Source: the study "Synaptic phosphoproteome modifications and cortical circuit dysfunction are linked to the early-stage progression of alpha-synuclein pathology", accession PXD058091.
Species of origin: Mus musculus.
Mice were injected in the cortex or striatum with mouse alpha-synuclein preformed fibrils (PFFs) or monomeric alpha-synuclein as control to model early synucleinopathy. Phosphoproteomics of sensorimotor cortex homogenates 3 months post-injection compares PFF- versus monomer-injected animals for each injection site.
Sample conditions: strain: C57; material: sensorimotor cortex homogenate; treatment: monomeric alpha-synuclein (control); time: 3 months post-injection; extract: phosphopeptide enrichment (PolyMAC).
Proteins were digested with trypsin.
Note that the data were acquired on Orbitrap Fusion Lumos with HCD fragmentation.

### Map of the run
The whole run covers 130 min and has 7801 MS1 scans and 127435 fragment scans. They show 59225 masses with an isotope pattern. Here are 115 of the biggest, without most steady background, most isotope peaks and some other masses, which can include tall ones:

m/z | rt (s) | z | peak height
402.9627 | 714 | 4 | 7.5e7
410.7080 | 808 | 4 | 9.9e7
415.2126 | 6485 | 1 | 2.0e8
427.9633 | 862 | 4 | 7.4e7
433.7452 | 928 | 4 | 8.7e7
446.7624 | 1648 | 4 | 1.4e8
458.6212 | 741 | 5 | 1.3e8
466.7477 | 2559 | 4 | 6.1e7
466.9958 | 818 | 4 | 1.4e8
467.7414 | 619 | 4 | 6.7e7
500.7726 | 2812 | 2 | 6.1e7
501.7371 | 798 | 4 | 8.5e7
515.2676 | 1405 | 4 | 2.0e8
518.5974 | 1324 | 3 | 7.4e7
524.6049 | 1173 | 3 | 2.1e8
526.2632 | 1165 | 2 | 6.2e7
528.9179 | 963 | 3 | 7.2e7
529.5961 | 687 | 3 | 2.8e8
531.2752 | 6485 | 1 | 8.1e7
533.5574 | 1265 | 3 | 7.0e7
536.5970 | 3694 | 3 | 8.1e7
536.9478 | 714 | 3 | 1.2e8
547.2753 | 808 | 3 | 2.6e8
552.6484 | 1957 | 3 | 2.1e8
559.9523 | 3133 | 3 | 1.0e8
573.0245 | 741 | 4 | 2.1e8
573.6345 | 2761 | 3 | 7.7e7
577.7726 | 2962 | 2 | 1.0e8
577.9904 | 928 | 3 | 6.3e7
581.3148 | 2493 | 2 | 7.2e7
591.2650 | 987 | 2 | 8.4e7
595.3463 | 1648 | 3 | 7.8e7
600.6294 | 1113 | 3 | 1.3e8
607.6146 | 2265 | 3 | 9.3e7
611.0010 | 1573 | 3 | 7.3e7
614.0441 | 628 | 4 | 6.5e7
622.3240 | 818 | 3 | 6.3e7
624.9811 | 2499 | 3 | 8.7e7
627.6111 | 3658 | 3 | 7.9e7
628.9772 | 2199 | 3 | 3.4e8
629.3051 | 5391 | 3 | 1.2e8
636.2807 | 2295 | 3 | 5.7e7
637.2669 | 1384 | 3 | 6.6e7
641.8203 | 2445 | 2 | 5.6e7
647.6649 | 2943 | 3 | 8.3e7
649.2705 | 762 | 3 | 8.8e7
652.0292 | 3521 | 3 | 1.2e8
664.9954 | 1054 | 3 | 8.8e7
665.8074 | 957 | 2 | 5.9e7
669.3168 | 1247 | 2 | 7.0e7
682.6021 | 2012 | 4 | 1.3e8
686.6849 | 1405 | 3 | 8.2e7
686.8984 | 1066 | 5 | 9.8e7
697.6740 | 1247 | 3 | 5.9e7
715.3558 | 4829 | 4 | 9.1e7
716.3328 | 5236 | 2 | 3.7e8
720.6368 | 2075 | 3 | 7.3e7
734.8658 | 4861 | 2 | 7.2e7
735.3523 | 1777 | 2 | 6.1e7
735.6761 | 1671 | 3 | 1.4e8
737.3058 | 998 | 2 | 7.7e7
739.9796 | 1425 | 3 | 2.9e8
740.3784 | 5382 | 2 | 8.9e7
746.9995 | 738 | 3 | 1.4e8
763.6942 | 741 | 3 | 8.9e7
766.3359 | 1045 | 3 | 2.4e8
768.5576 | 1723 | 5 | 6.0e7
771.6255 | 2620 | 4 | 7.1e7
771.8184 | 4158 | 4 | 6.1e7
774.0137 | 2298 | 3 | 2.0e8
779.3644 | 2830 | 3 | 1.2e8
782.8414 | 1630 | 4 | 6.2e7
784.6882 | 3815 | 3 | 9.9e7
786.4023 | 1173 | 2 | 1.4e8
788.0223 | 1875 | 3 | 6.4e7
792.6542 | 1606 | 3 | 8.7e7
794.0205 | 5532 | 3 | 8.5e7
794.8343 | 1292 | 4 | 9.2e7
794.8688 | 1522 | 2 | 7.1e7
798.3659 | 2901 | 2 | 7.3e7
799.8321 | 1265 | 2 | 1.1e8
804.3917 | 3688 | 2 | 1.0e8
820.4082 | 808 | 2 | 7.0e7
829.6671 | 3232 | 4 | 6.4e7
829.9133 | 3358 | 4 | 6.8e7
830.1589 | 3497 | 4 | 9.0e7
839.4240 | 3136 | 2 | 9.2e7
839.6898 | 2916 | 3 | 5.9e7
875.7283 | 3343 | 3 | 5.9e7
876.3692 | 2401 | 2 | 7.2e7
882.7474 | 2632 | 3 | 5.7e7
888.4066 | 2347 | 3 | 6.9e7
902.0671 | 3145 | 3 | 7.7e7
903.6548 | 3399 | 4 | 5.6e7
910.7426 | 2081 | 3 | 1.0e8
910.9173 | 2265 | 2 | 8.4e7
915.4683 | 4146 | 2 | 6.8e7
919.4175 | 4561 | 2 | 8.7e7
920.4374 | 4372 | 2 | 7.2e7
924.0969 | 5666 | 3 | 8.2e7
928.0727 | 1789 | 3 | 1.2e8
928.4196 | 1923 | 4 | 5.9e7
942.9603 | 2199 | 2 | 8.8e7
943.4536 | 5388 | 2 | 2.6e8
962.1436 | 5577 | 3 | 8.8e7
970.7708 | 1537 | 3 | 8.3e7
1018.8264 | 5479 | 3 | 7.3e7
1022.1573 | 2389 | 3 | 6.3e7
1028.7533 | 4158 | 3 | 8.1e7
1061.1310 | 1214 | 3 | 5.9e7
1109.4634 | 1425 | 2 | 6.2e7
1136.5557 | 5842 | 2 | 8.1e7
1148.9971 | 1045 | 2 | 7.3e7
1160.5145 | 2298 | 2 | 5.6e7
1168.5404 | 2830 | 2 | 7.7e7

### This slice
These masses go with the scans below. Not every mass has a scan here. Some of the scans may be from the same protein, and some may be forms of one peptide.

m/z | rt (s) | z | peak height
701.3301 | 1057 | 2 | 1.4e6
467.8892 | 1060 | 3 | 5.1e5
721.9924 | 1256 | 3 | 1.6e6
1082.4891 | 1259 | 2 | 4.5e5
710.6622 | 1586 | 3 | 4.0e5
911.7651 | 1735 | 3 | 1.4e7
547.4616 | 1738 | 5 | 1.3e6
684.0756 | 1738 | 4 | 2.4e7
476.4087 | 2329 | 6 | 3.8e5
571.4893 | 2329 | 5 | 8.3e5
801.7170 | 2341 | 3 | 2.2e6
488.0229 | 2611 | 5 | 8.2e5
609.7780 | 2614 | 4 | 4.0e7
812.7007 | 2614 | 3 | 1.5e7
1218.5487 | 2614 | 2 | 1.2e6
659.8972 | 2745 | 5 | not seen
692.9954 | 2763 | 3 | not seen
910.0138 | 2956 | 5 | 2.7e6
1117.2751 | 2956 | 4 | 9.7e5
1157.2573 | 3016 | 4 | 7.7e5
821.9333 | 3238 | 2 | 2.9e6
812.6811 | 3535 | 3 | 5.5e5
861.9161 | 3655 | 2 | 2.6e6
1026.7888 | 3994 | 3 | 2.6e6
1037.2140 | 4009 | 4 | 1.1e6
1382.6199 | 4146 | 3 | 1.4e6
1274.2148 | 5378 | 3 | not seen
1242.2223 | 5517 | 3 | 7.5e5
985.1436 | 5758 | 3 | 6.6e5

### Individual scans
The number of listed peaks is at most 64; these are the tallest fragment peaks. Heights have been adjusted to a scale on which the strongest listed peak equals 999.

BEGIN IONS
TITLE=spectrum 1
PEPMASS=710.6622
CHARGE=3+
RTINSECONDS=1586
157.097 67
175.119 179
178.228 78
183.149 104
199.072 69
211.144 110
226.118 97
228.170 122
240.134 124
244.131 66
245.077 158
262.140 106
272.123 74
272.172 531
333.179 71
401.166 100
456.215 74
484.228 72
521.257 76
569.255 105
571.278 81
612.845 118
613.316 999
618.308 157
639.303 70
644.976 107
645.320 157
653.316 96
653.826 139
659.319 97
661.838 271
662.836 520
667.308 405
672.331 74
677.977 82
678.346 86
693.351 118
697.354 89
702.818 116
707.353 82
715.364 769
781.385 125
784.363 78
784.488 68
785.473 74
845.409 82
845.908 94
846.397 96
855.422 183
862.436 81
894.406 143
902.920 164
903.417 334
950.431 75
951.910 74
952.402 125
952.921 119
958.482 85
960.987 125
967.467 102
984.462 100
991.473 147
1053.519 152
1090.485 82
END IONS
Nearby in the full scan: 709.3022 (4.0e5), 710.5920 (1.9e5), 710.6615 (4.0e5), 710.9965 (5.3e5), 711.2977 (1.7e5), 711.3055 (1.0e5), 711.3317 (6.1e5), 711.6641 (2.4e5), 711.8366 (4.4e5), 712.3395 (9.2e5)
Peaks accounted for:
y2 +DK: 262.140
y3 +A: 333.179
y5 +TS: 521.257
y6 +P: 618.308
y7 +P: 715.364
y16^2: 894.406
y17^2 +D: 951.910
b2 +VK: 228.170
y2-18: 244.131
y7-18: 697.354
y9-98: 855.422
y10-98: 984.462
y14-98^2: 707.353
y16-98^2: 845.409
y17-98^2: 902.920
b2-17: 211.144
b8-17: 903.417
b12-98^2: 659.319
internal-PPTSAD: 569.255
y16-98^2 M+1: 845.908
Proposed peptide: VKDEFTAEKEAS(ph)PPTSADK (prob. 99%)
From: Microtubule-associated protein 2 (Map2, P20357)

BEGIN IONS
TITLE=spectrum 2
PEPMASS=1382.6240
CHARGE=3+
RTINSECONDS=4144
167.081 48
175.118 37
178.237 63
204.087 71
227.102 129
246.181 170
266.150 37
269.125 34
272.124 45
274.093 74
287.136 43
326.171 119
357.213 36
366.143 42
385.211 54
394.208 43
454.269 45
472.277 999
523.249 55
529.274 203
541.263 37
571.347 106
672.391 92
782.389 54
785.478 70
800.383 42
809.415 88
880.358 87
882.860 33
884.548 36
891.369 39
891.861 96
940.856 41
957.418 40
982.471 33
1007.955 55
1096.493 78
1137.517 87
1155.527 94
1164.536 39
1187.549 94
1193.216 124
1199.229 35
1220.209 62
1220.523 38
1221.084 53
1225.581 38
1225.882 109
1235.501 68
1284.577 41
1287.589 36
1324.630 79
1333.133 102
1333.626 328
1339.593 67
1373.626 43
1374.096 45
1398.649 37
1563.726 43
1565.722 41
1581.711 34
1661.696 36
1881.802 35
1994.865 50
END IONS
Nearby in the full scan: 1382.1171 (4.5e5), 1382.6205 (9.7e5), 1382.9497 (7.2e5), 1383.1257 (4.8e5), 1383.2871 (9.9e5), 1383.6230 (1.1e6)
Peaks accounted for:
y1 +R: 175.118
y4 +PQE: 529.274
y7 +PSS(ph): 880.358
y10 +PEE: 1235.501
y14: 1661.696
y34^2: 1881.802
b3 +ASQ: 287.136
b13: 1284.577
y7-98: 782.389
y10-98: 1137.517
y14-98: 1563.726
y15-17^2: 891.369
b3-18: 269.125
Proposed peptide: ASQPSPPAQEAGYSTLAQSYTPDHPSELPEEPSS(ph)PQER (prob. 45%) / ASQPSPPAQEAGYSTLAQSYTPDHPSELPEEPS(ph)SPQER (prob. 10%)
From: Microtubule-associated protein 2 (Map2, P20357), if the peptide is right

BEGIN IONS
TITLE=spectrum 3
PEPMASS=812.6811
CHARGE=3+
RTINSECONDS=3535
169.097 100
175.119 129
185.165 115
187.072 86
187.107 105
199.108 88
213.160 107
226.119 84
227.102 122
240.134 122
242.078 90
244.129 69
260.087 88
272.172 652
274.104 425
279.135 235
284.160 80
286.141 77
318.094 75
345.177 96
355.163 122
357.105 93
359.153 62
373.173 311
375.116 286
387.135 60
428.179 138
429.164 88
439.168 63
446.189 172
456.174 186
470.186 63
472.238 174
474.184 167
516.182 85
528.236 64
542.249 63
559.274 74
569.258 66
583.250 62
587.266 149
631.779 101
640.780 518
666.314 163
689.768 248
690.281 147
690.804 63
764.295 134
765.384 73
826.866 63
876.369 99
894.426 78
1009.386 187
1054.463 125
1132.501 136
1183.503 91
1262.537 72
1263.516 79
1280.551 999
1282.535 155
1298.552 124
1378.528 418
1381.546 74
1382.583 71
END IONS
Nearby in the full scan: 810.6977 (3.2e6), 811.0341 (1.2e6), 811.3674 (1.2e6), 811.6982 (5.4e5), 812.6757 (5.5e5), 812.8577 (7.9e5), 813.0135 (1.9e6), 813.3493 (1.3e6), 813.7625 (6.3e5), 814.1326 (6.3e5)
Peaks accounted for:
y1 +R: 175.119
y2 +P: 272.172
y3 +S(ph): 439.168
y6 +GHM: 764.295
y11: 1378.528
y11^2: 689.768
b3 +GSD: 260.087
b4 +D: 375.116
b5 +V: 474.184
b6 +L: 587.266
y4-98: 472.238
y6-98: 666.314
y7-98: 765.384
y8-98: 894.426
y9-98: 1054.463
y10-98: 1183.503
y11-98: 1280.551
y11-98^2: 640.780
y15-98^2: 826.866
b3-18: 242.078
b4-18: 357.105
b5-18: 456.174
b6-18: 569.258
a5: 446.189
a6: 559.274
internal-VS-18: 169.097
internal-VL-28: 185.165
internal-GE: 187.072
internal-VS: 187.107
internal-PE-28: 199.108
internal-VL: 213.160
internal-VSG-18: 226.119
internal-PE: 227.102
internal-VSG: 244.129
internal-SGE: 274.104
internal-GEV: 286.141
internal-SDD: 318.094
internal-VSGE: 373.173
internal-PEC(cam): 387.135
Proposed peptide: GSDDVLVSGEVPEC(cam)EVGHMS(ph)PR (prob. 99%)
From: Biorientation of chromosomes in cell division protein 1-like 1 (Bod1l, E9Q6J5)

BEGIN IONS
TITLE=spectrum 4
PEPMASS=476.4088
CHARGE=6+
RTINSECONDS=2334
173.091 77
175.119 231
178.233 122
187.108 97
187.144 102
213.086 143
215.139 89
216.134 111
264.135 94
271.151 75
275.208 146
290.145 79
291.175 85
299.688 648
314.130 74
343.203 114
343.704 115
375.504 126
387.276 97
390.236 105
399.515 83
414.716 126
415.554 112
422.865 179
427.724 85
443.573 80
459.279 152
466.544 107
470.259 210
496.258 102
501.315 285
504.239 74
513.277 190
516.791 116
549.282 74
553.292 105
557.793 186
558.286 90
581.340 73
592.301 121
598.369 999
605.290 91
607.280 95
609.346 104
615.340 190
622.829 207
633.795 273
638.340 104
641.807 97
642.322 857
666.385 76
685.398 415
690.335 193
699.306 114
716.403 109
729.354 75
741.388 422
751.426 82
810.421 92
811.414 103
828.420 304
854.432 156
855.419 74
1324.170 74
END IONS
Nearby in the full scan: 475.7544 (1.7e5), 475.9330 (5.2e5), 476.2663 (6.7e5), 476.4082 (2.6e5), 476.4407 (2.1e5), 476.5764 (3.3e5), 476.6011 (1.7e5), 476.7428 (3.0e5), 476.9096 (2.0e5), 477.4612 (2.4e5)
Peaks accounted for:
y2 +KK: 275.208
y3 +D: 390.236
y5 +PQ: 615.340
y9^2: 516.791
y11^2 +PD: 622.829
y11^3: 415.554
b13^2: 699.306
b13^3: 466.544
b14^3 +L: 504.239
y3-17^2: 187.108
Proposed peptide: MPSKPGEDFEHAALVPDTSKTPQDKK (prob. 90%)
From: Microtubule-associated protein 2 (Map2, P20357)

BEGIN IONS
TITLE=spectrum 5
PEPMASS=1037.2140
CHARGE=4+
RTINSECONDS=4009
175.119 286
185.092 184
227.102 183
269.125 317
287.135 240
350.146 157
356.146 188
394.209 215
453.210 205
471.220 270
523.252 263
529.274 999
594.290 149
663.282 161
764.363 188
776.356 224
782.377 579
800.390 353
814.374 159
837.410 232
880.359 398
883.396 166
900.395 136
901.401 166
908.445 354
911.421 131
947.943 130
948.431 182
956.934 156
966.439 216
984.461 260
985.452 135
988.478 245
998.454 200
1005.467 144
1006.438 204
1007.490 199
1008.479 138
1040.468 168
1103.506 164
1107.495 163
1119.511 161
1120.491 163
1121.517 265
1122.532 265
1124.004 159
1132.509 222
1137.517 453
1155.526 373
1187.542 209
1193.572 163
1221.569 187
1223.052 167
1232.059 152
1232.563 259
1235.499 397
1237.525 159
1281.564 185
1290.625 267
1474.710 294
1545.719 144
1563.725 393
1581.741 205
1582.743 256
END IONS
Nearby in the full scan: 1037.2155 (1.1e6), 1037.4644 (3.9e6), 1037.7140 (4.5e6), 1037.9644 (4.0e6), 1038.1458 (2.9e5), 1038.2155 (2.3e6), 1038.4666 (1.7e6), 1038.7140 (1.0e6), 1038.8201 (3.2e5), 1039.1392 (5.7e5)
Peaks accounted for:
y1 +R: 175.119
y4 +PQE: 529.274
y7 +PSS(ph): 880.359
y10 +PEE: 1235.499
b3 +ASQ: 287.135
b5 +PS: 471.220
b12: 1121.517
y7-98: 782.377
y8-98: 911.421
y9-98: 1040.468
y14-98: 1563.725
y17-98^2: 956.934
y20-98^2: 1132.509
y22-98^2: 1232.059
b3-18: 269.125
b5-18: 453.210
b12-18: 1103.506
internal-PDH: 350.146
internal-PEE: 356.146
internal-PPAQ: 394.209
internal-PPAQE: 523.252
internal-PPAQEA: 594.290
y22-98^2 M+1: 1232.563
Proposed peptide: ASQPSPPAQEAGYSTLAQSYTPDHPSELPEEPSS(ph)PQER (prob. 70%) / ASQPSPPAQEAGYSTLAQSYTPDHPSELPEEPS(ph)SPQER (prob. 20%)
From: Microtubule-associated protein 2 (Map2, P20357)

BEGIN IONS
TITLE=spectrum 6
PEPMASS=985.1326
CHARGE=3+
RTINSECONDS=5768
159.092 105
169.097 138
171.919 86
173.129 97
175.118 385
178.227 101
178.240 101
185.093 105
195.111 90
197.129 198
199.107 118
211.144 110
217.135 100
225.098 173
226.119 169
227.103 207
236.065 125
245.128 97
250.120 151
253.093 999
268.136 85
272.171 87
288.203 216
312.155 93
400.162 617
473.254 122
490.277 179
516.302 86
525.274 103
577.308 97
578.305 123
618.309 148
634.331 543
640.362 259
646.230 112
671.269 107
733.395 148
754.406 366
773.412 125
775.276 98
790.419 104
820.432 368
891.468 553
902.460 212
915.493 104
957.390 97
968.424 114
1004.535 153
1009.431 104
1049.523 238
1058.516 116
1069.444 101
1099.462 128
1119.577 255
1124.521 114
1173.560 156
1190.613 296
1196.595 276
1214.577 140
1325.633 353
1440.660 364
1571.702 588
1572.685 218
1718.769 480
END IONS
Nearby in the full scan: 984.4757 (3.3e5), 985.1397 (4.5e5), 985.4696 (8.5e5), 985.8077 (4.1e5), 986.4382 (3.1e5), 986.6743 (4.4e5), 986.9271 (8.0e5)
Peaks accounted for:
y1 +R: 175.118
y4 +PFA: 490.277
y5 +S: 577.308
y6 +G: 634.331
y7 +V: 733.395
y8 +S: 820.432
y9 +A: 891.468
y11 +DI: 1119.577
y12 +A: 1190.613
y4-17: 473.254
b6-98: 640.362
b7-98: 754.406
Proposed peptide: S(ph)KTDLLNPEEAEDQLADIASVGSPFAR (prob. 75%) / SKT(ph)DLLNPEEAEDQLADIASVGSPFAR (prob. 15%)
From: Voltage-dependent P/Q-type calcium channel subunit alpha-1A (Cacna1a, P97445)
Another precursor seems to contribute: DHFMDEFFEQVEEIR, 2+, precursor 985.94. Ions: b2 253.093, y2 288.203, b3 400.162, b5 646.230, y6 773.412, y7 902.460, y8 1049.523, y9 1196.595, y10 1325.633, y11 1440.660, y12 1571.702, y13 1718.769

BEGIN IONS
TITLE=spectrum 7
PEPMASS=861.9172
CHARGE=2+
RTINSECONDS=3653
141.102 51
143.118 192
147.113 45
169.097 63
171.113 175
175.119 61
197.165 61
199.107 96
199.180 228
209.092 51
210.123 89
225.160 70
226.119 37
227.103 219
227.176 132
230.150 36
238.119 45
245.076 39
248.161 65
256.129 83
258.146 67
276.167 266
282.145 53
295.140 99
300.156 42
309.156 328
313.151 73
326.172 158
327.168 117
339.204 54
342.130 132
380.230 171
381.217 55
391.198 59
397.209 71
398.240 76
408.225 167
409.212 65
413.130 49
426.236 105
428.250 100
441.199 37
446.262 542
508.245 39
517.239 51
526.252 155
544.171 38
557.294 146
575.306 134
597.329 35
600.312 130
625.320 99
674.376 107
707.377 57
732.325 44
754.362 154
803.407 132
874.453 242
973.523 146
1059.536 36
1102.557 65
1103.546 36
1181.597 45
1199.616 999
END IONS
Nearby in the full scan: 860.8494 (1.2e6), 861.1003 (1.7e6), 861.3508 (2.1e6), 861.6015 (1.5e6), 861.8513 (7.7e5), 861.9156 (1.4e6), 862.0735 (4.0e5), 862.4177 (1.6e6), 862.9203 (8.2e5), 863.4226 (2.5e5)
Peaks accounted for:
y1 +K: 147.113
y2 +T: 248.161
y4 +PT: 446.262
y5 +E: 575.306
y6 +V: 674.376
y7 +E: 803.407
y8 +A: 874.453
y9 +V: 973.523
y10 +E: 1102.557
y11 +P: 1199.616
y11^2: 600.312
b2 +GL: 171.113
b3 +S: 258.146
y4-18: 428.250
y5-18: 557.294
y11-18: 1181.597
b4-98: 327.168
b5-98: 426.236
a2: 143.118
a3: 230.150
internal-PT: 199.107
internal-PE-18: 209.092
internal-PE: 227.103
internal-EVA-18: 282.145
internal-EVA: 300.156
internal-VPE: 326.172
internal-PEVA: 397.209
internal-PEVAE: 526.252
internal-PEVAEV: 625.320
Proposed peptide: GLSS(ph)VPEVAEVEPTTK (prob. 95%)
From: Microtubule-associated protein 2 (Map2, P20357)

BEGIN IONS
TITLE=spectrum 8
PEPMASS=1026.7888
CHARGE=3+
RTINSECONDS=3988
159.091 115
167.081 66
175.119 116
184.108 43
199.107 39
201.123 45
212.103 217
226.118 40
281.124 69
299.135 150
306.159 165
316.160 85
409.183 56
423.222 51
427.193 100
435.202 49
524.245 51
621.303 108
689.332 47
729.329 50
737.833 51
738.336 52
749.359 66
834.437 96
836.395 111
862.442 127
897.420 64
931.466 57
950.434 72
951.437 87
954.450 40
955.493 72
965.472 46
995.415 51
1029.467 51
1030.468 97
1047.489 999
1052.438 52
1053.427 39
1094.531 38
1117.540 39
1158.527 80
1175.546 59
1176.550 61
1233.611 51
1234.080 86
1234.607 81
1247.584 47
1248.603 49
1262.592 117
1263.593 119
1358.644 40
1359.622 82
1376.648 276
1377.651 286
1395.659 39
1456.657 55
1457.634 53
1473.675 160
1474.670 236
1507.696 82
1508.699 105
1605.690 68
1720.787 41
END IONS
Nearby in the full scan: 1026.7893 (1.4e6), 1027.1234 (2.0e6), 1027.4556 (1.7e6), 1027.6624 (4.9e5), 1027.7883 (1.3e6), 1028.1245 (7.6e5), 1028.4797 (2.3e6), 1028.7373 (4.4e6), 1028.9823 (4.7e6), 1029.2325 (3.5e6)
Peaks accounted for:
y1 +R: 175.119
y2 +M: 306.159
y3 +E: 435.202
y5 +SV: 621.303
y6 +Q: 749.359
y7 +S: 836.395
y8 +N: 950.434
y9 +P: 1047.489
y9^2: 524.245
y10 +Q: 1175.546
y11 +S: 1262.592
y13 +PN: 1473.675
b8: 995.415
b12: 1359.622
b13^2 +D: 737.833
b14 +M: 1605.690
y9-18: 1029.467
y9-17: 1030.468
y10-17: 1158.527
y13-17: 1456.657
y21-17^2: 1176.550
b8-98: 897.420
b9-98: 954.450
b14-98: 1507.696
internal-PN-28: 184.108
internal-PN: 212.103
internal-QP: 226.118
internal-PNS-18: 281.124
internal-PNS: 299.135
internal-PPID: 423.222
internal-PNSQ: 427.193
imm(W): 159.091
b13^2 M+1: 738.336
y11 M+1: 1263.593
y13 M+1: 1474.670
b14-98 M+1: 1508.699
Proposed peptide: TGTWS(ph)PERGPPIDMPNSQPNSQSVEMR (prob. 75%) / TGT(ph)WSPERGPPIDMPNSQPNSQSVEMR (prob. 15%) / T(ph)GTWSPERGPPIDMPNSQPNSQSVEMR (prob. 5%)
From: Voltage-dependent P/Q-type calcium channel subunit alpha-1A (Cacna1a, P97445)

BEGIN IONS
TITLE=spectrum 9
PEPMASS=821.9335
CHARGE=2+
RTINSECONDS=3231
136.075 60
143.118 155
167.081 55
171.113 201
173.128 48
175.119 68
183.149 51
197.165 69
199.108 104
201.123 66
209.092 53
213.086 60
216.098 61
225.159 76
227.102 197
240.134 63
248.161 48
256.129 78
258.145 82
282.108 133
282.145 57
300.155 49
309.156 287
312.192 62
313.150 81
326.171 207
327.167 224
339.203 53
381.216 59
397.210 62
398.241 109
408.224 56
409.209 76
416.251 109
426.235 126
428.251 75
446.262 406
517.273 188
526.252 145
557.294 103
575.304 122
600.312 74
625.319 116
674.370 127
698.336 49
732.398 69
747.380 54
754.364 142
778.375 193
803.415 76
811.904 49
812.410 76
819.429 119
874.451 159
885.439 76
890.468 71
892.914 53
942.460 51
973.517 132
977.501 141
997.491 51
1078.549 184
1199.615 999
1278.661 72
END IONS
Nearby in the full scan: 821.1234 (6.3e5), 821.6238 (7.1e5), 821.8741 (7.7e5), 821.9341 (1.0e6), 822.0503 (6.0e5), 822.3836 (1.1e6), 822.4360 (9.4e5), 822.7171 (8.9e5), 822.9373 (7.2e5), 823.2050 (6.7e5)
Relative to scan 7, the neutral mass is about 79.97 Da lighter. The peaks in common include that scan's y4, y5, y6, y7, y8, y9, y11 and y11^2.
Peaks accounted for:
y2 +TK: 248.161
y4 +PT: 446.262
y5 +E: 575.304
y6 +V: 674.370
y7 +E: 803.415
y8 +A: 874.451
y9 +V: 973.517
y11 +PE: 1199.615
y11^2: 600.312
b2 +GL: 171.113
b3 +S: 258.145
y4-18: 428.251
y5-18: 557.294
b3-18: 240.134
b4-18: 327.167
b5-18: 426.235
a2: 143.118
internal-LS-28: 173.128
internal-PT: 199.108
internal-LS: 201.123
internal-PE-18: 209.092
internal-PE: 227.102
internal-EVA-18: 282.145
internal-EVA: 300.155
internal-VPE: 326.171
internal-PEVA: 397.210
internal-PEVAE: 526.252
internal-PEVAEV: 625.319
Proposed peptide: GLSSVPEVAEVEPTTK (prob. 99%)
From: Microtubule-associated protein 2 (Map2, P20357)

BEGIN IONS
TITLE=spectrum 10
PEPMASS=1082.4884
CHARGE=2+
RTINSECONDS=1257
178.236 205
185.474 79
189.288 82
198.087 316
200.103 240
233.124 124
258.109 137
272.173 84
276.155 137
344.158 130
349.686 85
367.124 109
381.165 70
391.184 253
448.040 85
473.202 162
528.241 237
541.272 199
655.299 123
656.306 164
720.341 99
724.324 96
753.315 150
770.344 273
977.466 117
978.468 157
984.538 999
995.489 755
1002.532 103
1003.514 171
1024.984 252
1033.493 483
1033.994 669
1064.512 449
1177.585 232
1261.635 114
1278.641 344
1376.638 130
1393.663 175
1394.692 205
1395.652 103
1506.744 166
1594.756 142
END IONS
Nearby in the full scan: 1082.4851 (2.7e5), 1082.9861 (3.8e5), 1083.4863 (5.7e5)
Peaks accounted for:
y2 +EK: 276.155
y3 +D: 391.184
y4 +H: 528.241
y5 +Q: 656.306
y6 +N: 770.344
y8 +PK: 995.489
y11 +TIS(ph): 1376.638
b4: 344.158
b5 +E: 473.202
y6-17: 753.315
y8-18: 977.466
y8-17: 978.468
y9-98: 1064.512
y10-98: 1177.585
y11-98: 1278.641
y12-98: 1393.663
y13-98: 1506.744
b3-18: 198.087
b7-18: 655.299
prec-98^2: 1033.493
internal-AQ: 200.103
internal-QE: 258.109
internal-PKNQHD: 720.341
prec-98^2 M+1: 1033.994
Proposed peptide: GSAQESLDTIS(ph)PKNQHDEK (prob. 99%)
From: Microtubule-associated protein 2 (Map2, P20357)

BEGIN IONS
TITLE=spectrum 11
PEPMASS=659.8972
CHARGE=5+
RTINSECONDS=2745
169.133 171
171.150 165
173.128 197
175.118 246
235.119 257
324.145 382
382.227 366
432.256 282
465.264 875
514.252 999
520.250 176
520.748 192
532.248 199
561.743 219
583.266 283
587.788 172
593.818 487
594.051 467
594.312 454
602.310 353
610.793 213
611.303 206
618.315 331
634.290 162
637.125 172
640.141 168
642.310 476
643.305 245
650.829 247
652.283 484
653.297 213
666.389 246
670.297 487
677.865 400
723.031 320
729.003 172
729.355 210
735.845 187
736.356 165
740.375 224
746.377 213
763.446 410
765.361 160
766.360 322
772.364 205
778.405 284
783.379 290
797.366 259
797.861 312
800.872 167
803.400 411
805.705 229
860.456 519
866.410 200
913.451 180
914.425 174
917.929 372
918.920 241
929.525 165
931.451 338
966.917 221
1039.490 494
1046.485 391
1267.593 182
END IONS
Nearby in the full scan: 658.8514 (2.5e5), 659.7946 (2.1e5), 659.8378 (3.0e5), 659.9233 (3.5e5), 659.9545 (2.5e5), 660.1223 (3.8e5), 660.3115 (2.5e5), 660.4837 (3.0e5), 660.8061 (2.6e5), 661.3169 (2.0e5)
Peaks accounted for:
y1 +R: 175.118
y4 +GLS: 432.256
y6 +GE: 618.315
y8 +GA: 746.377
y9 +G: 803.400
y10 +Q: 931.451
y11 +D: 1046.485
y12^2 +K: 587.788
y15^2 +PEM: 766.360
y18^2 +PHS(ph): 966.917
b2 +HW: 324.145
b5 +TSA: 583.266
b6 +S: 670.297
b7 +L: 783.379
y8-17: 729.355
y10-18: 913.451
y10-17: 914.425
y16-98^2: 800.872
y18-98^2: 917.929
b6-18: 652.283
b7-18: 765.361
b8-18: 866.410
Proposed peptide: HWTSASLTEAAAHPHS(ph)PEMKDQGGAGEGLSR (prob. 99%)
From: Microtubule-associated protein 2 (Map2, P20357)

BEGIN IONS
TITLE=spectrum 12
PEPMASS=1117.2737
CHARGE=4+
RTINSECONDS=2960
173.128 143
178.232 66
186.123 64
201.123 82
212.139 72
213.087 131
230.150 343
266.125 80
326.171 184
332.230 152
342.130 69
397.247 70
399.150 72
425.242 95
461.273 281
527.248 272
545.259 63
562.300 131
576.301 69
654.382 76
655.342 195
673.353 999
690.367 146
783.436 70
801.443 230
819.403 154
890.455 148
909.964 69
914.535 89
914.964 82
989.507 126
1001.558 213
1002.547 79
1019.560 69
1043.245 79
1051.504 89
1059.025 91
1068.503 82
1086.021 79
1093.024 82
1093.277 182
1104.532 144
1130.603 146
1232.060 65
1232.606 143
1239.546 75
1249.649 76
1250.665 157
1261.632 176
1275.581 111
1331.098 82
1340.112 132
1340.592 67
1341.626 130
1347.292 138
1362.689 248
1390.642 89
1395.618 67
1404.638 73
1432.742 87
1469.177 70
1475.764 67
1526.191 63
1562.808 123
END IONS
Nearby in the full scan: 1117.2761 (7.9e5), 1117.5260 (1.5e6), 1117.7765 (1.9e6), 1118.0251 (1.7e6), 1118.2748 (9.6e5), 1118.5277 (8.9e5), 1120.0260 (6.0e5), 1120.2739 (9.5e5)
Peaks accounted for:
y3 +GKK: 332.230
y4 +E: 461.273
y5 +D: 576.301
y6 +P: 673.353
y7 +K: 801.443
y8 +L: 914.535
y9 +S: 1001.558
y10 +E: 1130.603
y11 +M: 1261.632
y12 +T: 1362.689
y13 +L: 1475.764
y14 +S: 1562.808
y16^2 +HE: 914.964
y19^2 +SGE: 1051.504
b2 +VT: 201.123
b6: 654.382
b13: 1432.742
b16^2 +KEE: 909.964
y6-18: 655.342
y7-18: 783.436
y20-98^2: 1086.021
y22-98^2: 1232.060
y23-98^2: 1275.581
y24-98^2: 1340.112
y25-98^2: 1404.638
y27-98^2: 1526.191
a2: 173.128
internal-GK: 186.123
internal-TK-18: 212.139
internal-PD: 213.087
internal-TK: 230.150
internal-HQ: 266.125
internal-PDL: 326.171
internal-PDE: 342.130
internal-PDEG: 399.150
internal-PDLV: 425.242
internal-PDEGK: 527.248
internal-PDLVH: 562.300
Proposed peptide: VTKPDLVHQEAVDKEESYES(ph)SGEHESLTMESLKPDEGKK (prob. 80%) / VTKPDLVHQEAVDKEESYESS(ph)GEHESLTMESLKPDEGKK (prob. 10%) / VTKPDLVHQEAVDKEES(ph)YESSGEHESLTMESLKPDEGKK (prob. 5%)
From: Microtubule-associated protein 2 (Map2, P20357)

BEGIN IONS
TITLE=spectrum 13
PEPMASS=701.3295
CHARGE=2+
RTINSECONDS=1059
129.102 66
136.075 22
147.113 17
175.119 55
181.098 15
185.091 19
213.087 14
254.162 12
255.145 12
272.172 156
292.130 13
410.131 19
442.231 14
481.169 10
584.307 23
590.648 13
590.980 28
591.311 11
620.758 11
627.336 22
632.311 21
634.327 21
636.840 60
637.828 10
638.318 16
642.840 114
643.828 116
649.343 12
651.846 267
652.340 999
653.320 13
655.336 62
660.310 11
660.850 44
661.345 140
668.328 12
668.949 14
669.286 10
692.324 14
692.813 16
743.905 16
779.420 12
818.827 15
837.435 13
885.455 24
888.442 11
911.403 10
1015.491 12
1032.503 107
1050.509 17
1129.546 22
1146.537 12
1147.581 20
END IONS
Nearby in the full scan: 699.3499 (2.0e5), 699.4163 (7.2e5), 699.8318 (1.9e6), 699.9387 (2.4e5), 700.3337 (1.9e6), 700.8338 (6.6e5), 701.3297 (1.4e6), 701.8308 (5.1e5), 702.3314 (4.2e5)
Peaks accounted for:
y1 +R: 175.119
y2 +P: 272.172
b6: 584.307
b7 +A: 655.336
y2-18: 254.162
y2-17: 255.145
y7-98: 649.343
y13-98: 1147.581
b7-17: 638.318
b10-18: 888.442
b12-98: 1032.503
b13-98: 1129.546
a7: 627.336
prec-98^2: 652.340
prec-18^2: 692.324
prec-17^2: 692.813
Proposed peptide: RMAGPAAPPGGS(ph)PR (prob. 90%)
From: Voltage-dependent P/Q-type calcium channel subunit alpha-1A (Cacna1a, P97445)

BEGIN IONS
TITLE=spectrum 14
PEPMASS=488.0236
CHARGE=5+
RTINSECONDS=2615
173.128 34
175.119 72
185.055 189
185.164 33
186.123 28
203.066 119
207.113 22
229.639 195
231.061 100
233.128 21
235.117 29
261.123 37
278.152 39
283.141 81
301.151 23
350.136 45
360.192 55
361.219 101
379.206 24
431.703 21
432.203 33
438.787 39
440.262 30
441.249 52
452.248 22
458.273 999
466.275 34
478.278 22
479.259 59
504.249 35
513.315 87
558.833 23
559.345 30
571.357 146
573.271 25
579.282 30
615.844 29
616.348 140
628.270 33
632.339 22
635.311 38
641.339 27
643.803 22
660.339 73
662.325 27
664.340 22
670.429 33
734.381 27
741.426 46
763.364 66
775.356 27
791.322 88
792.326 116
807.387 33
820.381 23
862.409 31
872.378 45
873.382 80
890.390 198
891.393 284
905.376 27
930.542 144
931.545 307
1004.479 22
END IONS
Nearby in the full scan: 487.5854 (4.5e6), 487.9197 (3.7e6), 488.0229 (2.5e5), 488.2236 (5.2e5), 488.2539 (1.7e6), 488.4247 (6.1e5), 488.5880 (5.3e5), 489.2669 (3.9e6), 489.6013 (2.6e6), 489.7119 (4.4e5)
Peaks accounted for:
y2 +MK: 278.152
y4 +PE: 504.249
y7 +PHS(ph): 905.376
y11^2: 628.270
b13^2: 662.325
y2-17: 261.123
y5-98: 573.271
y7-98: 807.387
y11-98^2: 579.282
y12-98^2: 643.803
b8-18: 820.381
Proposed peptide: APHWTSASLTEAAAHPHS(ph)PEMK (prob. 90%)
From: Microtubule-associated protein 2 (Map2, P20357)

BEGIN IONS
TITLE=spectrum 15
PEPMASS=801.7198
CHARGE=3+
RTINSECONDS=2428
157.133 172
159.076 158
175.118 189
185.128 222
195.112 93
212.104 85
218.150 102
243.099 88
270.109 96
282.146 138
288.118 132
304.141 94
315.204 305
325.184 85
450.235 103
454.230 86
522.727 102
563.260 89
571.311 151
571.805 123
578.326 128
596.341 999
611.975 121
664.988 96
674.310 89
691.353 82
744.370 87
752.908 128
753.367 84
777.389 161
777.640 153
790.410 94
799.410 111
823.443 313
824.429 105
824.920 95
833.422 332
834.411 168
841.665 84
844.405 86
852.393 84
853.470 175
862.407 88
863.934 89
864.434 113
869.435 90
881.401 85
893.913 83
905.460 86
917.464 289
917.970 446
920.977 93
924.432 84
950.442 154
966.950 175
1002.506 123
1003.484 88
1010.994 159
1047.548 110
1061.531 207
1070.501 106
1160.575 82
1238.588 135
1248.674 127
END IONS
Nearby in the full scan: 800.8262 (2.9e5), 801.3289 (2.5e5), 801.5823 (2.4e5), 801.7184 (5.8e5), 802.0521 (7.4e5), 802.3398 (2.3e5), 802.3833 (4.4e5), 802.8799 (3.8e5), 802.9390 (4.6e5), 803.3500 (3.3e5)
Peaks accounted for:
y2 +AK: 218.150
y3 +P: 315.204
y6 +PPS: 596.341
y9 +SGL: 853.470
y11 +GH: 1047.548
b2 +LA: 185.128
y6-18: 578.326
y17-98^2: 833.422
y19-98^2: 917.464
b4-18: 325.184
b5-18: 454.230
a2: 157.133
internal-TGE-18: 270.109
internal-PPS: 282.146
internal-TGE: 288.118
internal-PPSPA: 450.235
y19-98^2 M+1: 917.970
Proposed peptide: LATGEPAS(ph)PHDSLGHSGLPPSPAK (prob. 70%) / LATGEPASPHDS(ph)LGHSGLPPSPAK (prob. 20%)
From: Voltage-dependent P/Q-type calcium channel subunit alpha-1A (Cacna1a, P97445)

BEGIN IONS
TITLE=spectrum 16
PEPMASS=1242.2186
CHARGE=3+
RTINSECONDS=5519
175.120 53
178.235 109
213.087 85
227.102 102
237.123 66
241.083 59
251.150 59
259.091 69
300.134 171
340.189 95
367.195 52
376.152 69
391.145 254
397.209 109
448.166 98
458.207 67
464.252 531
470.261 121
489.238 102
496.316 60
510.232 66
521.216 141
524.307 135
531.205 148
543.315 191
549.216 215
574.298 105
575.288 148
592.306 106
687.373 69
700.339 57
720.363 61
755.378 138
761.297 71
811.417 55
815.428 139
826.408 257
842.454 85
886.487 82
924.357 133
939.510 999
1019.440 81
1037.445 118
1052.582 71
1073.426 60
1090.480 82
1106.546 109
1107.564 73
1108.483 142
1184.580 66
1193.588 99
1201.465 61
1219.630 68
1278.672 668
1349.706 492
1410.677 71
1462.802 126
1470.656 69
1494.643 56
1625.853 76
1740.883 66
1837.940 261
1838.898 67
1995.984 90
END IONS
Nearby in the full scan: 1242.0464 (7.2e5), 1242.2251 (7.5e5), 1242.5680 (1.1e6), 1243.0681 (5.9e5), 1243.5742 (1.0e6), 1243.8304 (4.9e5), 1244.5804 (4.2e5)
Peaks accounted for:
y5: 543.315
y8 +PTT: 842.454
y9 +P: 939.510
y9^2: 470.261
y10 +L: 1052.582
y12 +DY(ph): 1410.677
b5: 510.232
b7 +PL: 720.363
b11: 1106.546
b12 +L: 1219.630
y28-17^2: 1494.643
internal-PPTT: 397.209
Proposed peptide: GHDLSPLASDILTN(deam)TSGSMDEGDDY(ph)LPPTTPAVEK (prob. 65%) / GHDLSPLASDILTNTSGSMDEGDDY(ph)LPPTTPAVEK isolated at M+1 (prob. 15%)
From: Microtubule-associated protein 2 (Map2, P20357), if the peptide is right

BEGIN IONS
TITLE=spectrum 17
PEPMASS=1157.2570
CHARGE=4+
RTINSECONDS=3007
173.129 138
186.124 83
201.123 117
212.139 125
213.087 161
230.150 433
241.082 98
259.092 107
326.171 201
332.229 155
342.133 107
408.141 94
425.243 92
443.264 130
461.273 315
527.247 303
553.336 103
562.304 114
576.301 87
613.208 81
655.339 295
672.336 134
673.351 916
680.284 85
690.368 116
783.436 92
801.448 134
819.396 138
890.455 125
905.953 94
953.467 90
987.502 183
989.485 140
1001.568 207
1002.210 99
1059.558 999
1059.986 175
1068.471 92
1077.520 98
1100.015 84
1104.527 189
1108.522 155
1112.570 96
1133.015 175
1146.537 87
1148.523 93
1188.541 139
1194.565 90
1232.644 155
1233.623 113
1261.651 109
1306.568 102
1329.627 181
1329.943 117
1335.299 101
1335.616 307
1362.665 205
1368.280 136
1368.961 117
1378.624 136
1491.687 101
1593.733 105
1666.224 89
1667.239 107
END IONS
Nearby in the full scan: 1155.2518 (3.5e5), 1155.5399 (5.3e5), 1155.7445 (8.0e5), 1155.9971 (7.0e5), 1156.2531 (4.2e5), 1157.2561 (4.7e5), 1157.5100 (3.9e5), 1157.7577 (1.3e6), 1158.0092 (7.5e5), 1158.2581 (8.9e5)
Peaks accounted for: none made
Proposed peptide: no peptide assigned

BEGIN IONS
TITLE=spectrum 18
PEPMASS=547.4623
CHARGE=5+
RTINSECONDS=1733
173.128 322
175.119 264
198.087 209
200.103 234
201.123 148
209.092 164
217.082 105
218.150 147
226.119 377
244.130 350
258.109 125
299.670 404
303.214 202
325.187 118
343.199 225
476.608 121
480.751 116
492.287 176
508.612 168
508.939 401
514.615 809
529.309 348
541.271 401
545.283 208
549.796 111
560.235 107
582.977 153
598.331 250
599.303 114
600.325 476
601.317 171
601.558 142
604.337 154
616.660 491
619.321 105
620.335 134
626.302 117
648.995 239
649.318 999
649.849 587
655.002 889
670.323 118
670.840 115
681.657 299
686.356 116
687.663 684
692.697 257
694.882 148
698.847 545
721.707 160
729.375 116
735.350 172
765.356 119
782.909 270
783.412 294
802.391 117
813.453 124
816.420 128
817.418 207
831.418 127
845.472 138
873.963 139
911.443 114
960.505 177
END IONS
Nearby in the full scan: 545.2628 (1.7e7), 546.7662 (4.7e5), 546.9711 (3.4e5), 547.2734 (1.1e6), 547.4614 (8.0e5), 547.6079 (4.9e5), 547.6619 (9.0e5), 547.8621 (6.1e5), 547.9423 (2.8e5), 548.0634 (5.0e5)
Peaks accounted for:
y2 +AK: 218.150
y7: 845.472
y8 +D: 960.505
y8^2: 480.751
y11^2 +NQH: 670.323
y13^2 +PK: 782.909
y16^3 +TIS(ph): 649.318
y17^3 +D: 687.663
b6: 560.235
y2-17: 201.123
y14-98^2: 817.418
y15-98^2: 873.963
b3-18: 198.087
y13^2 M+1: 783.412
Proposed peptide: GSAQESLDTIS(ph)PKNQHDEKELQAK (prob. 90%)
From: Microtubule-associated protein 2 (Map2, P20357)

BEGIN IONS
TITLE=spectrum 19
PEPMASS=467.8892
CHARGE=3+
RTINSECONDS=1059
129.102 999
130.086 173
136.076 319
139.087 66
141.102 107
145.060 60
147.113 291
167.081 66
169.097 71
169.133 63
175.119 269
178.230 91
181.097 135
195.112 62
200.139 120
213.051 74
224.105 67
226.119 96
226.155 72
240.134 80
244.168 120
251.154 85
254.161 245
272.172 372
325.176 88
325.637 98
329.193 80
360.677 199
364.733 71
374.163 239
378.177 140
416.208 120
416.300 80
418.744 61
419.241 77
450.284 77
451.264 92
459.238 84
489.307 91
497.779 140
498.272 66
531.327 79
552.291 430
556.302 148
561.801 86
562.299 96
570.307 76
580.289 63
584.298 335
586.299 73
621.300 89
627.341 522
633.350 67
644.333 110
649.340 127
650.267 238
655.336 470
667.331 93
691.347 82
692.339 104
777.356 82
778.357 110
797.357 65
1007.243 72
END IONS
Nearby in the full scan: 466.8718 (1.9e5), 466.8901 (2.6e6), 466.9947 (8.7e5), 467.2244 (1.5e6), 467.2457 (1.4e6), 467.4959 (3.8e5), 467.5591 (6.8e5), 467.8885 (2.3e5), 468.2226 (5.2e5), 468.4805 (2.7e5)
The same neutral mass as scan 13, in a different charge state and at about the same time. Shared peaks include scan 13's b6, b7, y1 and y2.
Peaks accounted for:
y1 +R: 175.119
y2 +P: 272.172
y6: 650.267
y6^2: 325.637
y7^2 +P: 374.163
b4: 416.208
b6 +PA: 584.298
b7 +A: 655.336
y2-18: 254.161
y6-98: 552.291
y7-98: 649.340
y7-98^2: 325.176
a6: 556.302
a7: 627.341
internal-AGP: 226.119
internal-PAA: 240.134
Proposed peptide: RMAGPAAPPGGS(ph)PR (prob. 90%)
From: Voltage-dependent P/Q-type calcium channel subunit alpha-1A (Cacna1a, P97445)

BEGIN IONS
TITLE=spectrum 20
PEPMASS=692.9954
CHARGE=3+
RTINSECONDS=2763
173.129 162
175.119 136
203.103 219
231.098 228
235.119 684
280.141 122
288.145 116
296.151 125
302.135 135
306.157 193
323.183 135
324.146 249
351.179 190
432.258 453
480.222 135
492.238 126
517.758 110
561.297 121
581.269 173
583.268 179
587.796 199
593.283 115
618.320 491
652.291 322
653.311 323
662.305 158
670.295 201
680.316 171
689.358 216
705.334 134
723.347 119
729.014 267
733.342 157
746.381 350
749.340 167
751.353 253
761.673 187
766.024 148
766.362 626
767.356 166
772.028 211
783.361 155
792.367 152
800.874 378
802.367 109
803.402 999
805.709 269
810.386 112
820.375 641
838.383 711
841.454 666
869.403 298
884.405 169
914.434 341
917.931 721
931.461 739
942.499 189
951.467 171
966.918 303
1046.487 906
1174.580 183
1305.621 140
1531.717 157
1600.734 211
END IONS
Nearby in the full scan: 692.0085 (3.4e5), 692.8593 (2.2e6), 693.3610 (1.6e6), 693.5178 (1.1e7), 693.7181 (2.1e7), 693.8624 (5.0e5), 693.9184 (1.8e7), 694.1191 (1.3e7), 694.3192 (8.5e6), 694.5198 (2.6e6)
Against scan 11, this peptide measures about 1218.49 Da lighter. Shared peaks include that scan's y4, y6, y8, y9, y10, y11, y12^2 and y15^2.
Peaks accounted for:
y1 +R: 175.119
y4 +GLS: 432.258
y5 +E: 561.297
y6 +G: 618.320
y7 +A: 689.358
y8 +G: 746.381
y9 +G: 803.402
y10 +Q: 931.461
y11 +D: 1046.487
y12 +K: 1174.580
y12^2: 587.796
y13 +M: 1305.621
y13^2: 653.311
y15 +PE: 1531.717
y15^2: 766.362
b3 +AHP: 306.157
y10-17: 914.434
y16-18: 1600.734
y16-18^2: 800.874
b3-18: 288.145
internal-HP: 235.119
Proposed peptide: AHPH(ox)SPEMKDQGGAGEGLSR (prob. 75%) / AH(ox)PHSPEMKDQGGAGEGLSR (prob. 15%)
From: Microtubule-associated protein 2 (Map2, P20357)

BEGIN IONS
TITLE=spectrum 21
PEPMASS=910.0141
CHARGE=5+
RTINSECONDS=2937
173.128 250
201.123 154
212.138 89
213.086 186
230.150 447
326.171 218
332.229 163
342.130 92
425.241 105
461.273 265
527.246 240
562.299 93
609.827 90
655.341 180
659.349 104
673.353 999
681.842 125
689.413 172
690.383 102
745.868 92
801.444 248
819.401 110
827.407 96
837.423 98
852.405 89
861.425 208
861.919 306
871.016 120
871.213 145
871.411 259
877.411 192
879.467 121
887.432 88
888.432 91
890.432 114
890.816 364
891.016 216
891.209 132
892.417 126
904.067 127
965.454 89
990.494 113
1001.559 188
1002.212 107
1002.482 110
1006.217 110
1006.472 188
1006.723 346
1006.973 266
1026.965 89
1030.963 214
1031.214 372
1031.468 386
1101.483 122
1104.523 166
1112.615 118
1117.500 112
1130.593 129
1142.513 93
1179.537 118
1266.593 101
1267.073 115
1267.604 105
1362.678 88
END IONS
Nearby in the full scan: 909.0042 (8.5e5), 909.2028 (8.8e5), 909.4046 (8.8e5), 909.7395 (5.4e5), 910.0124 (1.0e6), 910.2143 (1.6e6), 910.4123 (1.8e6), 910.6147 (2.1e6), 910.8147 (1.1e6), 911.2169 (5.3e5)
Peaks accounted for:
y3 +GKK: 332.229
y4 +E: 461.273
y6 +PD: 673.353
y7 +K: 801.444
y9 +SL: 1001.559
y10 +E: 1130.593
y12 +TM: 1362.678
y12^2: 681.842
b2 +VT: 201.123
b11^2: 609.827
b12^2 +V: 659.349
y6-18: 655.341
y10-18: 1112.615
y15-98^2: 837.423
y15-18^2: 877.411
a2: 173.128
prec-98^5: 890.432
internal-PDL: 326.171
internal-PDE: 342.130
internal-PDLV: 425.241
internal-PDEGK: 527.246
internal-PDLVH: 562.299
Proposed peptide: VTKPDLVHQEAVDKEES(ph)YESSGEHES(ph)LTMESLKPDEGKK (prob. 25%) / VTKPDLVHQEAVDKEESYES(ph)SGEHES(ph)LTMESLKPDEGKK (prob. 20%) / VTKPDLVHQEAVDKEESYESS(ph)GEHES(ph)LTMESLKPDEGKK (prob. 15%) / VTKPDLVHQEAVDKEESY(ph)ESSGEHES(ph)LTMESLKPDEGKK (prob. 10%)
From: Microtubule-associated protein 2 (Map2, P20357), if the peptide is right

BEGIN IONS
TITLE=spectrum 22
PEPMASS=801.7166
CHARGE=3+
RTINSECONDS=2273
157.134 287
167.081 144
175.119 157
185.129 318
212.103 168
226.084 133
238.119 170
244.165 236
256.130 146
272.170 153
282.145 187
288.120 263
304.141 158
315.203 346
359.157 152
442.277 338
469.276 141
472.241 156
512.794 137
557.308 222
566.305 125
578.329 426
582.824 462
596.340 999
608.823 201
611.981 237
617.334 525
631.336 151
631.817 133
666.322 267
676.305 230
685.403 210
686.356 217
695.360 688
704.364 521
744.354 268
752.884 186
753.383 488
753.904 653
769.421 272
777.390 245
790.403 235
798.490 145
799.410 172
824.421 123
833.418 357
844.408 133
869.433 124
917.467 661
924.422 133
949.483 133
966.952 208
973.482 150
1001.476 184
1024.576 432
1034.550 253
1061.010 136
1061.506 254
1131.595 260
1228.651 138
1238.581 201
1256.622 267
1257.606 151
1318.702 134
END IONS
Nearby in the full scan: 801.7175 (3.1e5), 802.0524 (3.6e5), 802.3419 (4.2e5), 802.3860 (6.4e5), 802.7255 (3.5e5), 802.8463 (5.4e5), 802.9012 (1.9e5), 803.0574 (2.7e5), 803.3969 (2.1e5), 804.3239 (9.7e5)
Peaks accounted for:
y3 +PAK: 315.203
y6 +PPS: 596.340
b2 +LA: 185.129
b5 +TGE: 472.241
b9: 824.421
y6-18: 578.329
y17-98^2: 833.418
y19-98^2: 917.467
a2: 157.134
internal-PAS-18: 238.119
internal-PAS: 256.130
internal-PPS: 282.145
internal-TGE: 288.120
internal-ATGE: 359.157
Proposed peptide: LATGEPASPHDSLGHS(ph)GLPPSPAK (prob. 40%) / LATGEPASPHDSLGHSGLPPS(ph)PAK (prob. 20%) / LATGEPAS(ph)PHDSLGHSGLPPSPAK (prob. 15%) / LATGEPASPHDS(ph)LGHSGLPPSPAK (prob. 10%)
From: Voltage-dependent P/Q-type calcium channel subunit alpha-1A (Cacna1a, P97445)

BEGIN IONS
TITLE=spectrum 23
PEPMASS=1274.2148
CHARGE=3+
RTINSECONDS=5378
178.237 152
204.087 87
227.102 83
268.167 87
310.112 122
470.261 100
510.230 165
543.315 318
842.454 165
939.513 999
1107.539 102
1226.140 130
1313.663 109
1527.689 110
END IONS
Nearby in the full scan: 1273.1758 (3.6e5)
Peaks accounted for: none made
Proposed peptide: unidentified

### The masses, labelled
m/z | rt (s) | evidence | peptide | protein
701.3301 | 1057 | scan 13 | RMAGPAAPPGGS(ph)PR | Cacna1a
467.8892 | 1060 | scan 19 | RMAGPAAPPGGS(ph)PR | Cacna1a
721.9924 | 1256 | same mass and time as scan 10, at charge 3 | GSAQESLDTIS(ph)PKNQHDEK | Map2
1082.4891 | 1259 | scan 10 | GSAQESLDTIS(ph)PKNQHDEK | Map2
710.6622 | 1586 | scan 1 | VKDEFTAEKEAS(ph)PPTSADK | Map2
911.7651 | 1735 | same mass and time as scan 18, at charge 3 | GSAQESLDTIS(ph)PKNQHDEKELQAK | Map2
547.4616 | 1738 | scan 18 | GSAQESLDTIS(ph)PKNQHDEKELQAK | Map2
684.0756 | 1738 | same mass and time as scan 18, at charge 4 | GSAQESLDTIS(ph)PKNQHDEKELQAK | Map2
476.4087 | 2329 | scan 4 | MPSKPGEDFEHAALVPDTSKTPQDKK | Map2
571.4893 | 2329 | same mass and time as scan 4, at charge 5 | MPSKPGEDFEHAALVPDTSKTPQDKK | Map2
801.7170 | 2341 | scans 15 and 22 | LATGEPAS(ph)PHDSLGHSGLPPSPAK (site uncertain) | Cacna1a
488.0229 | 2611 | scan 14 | APHWTSASLTEAAAHPHS(ph)PEMK | Map2
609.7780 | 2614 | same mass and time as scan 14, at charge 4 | APHWTSASLTEAAAHPHS(ph)PEMK | Map2
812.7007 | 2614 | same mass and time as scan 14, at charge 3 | APHWTSASLTEAAAHPHS(ph)PEMK | Map2
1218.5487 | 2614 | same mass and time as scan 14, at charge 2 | APHWTSASLTEAAAHPHS(ph)PEMK | Map2
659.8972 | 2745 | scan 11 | HWTSASLTEAAAHPHS(ph)PEMKDQGGAGEGLSR | Map2
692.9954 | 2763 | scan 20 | AHPH(ox)SPEMKDQGGAGEGLSR (site uncertain) | Map2
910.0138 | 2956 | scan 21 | VTKPDLVHQEAVDKEES(ph)YESSGEHES(ph)LTMESLKPDEGKK (only a guess) | Map2, if the peptide is right
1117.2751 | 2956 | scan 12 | VTKPDLVHQEAVDKEESYES(ph)SGEHESLTMESLKPDEGKK (site uncertain) | Map2
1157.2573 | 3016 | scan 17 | no label | -
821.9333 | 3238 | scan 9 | GLSSVPEVAEVEPTTK | Map2
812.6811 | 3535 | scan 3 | GSDDVLVSGEVPEC(cam)EVGHMS(ph)PR | Bod1l
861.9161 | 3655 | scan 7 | GLSS(ph)VPEVAEVEPTTK | Map2
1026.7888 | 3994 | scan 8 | TGTWS(ph)PERGPPIDMPNSQPNSQSVEMR (site uncertain) | Cacna1a
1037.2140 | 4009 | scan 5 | ASQPSPPAQEAGYSTLAQSYTPDHPSELPEEPSS(ph)PQER (site uncertain) | Map2
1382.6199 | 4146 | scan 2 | ASQPSPPAQEAGYSTLAQSYTPDHPSELPEEPSS(ph)PQER (only a guess) | Map2, if the peptide is right
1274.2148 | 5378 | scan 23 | no label | -
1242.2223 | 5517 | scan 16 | GHDLSPLASDILTN(deam)TSGSMDEGDDY(ph)LPPTTPAVEK (uncertain) | Map2, if the peptide is right
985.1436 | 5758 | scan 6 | S(ph)KTDLLNPEEAEDQLADIASVGSPFAR (site uncertain) | Cacna1a

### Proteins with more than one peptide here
- Scans 1, 4, 5, 7, 9, 10, 11, 12, 14, 18 and 20: 10 peptides of Microtubule-associated protein 2 (Map2, P20357). These scans cover residues 11-43, 184-209, 598-659, 927-945, 1020-1035 and 1120-1158 of its 1828 residues. Scans 2, 16 and 21 may belong here too.
- Scans 6, 8, 13, 15, 19 and 22: 4 peptides of Voltage-dependent P/Q-type calcium channel subunit alpha-1A (Cacna1a, P97445). These scans cover residues 431-457, 1031-1054, 1994-2020 and 2262-2275 of its 2368 residues.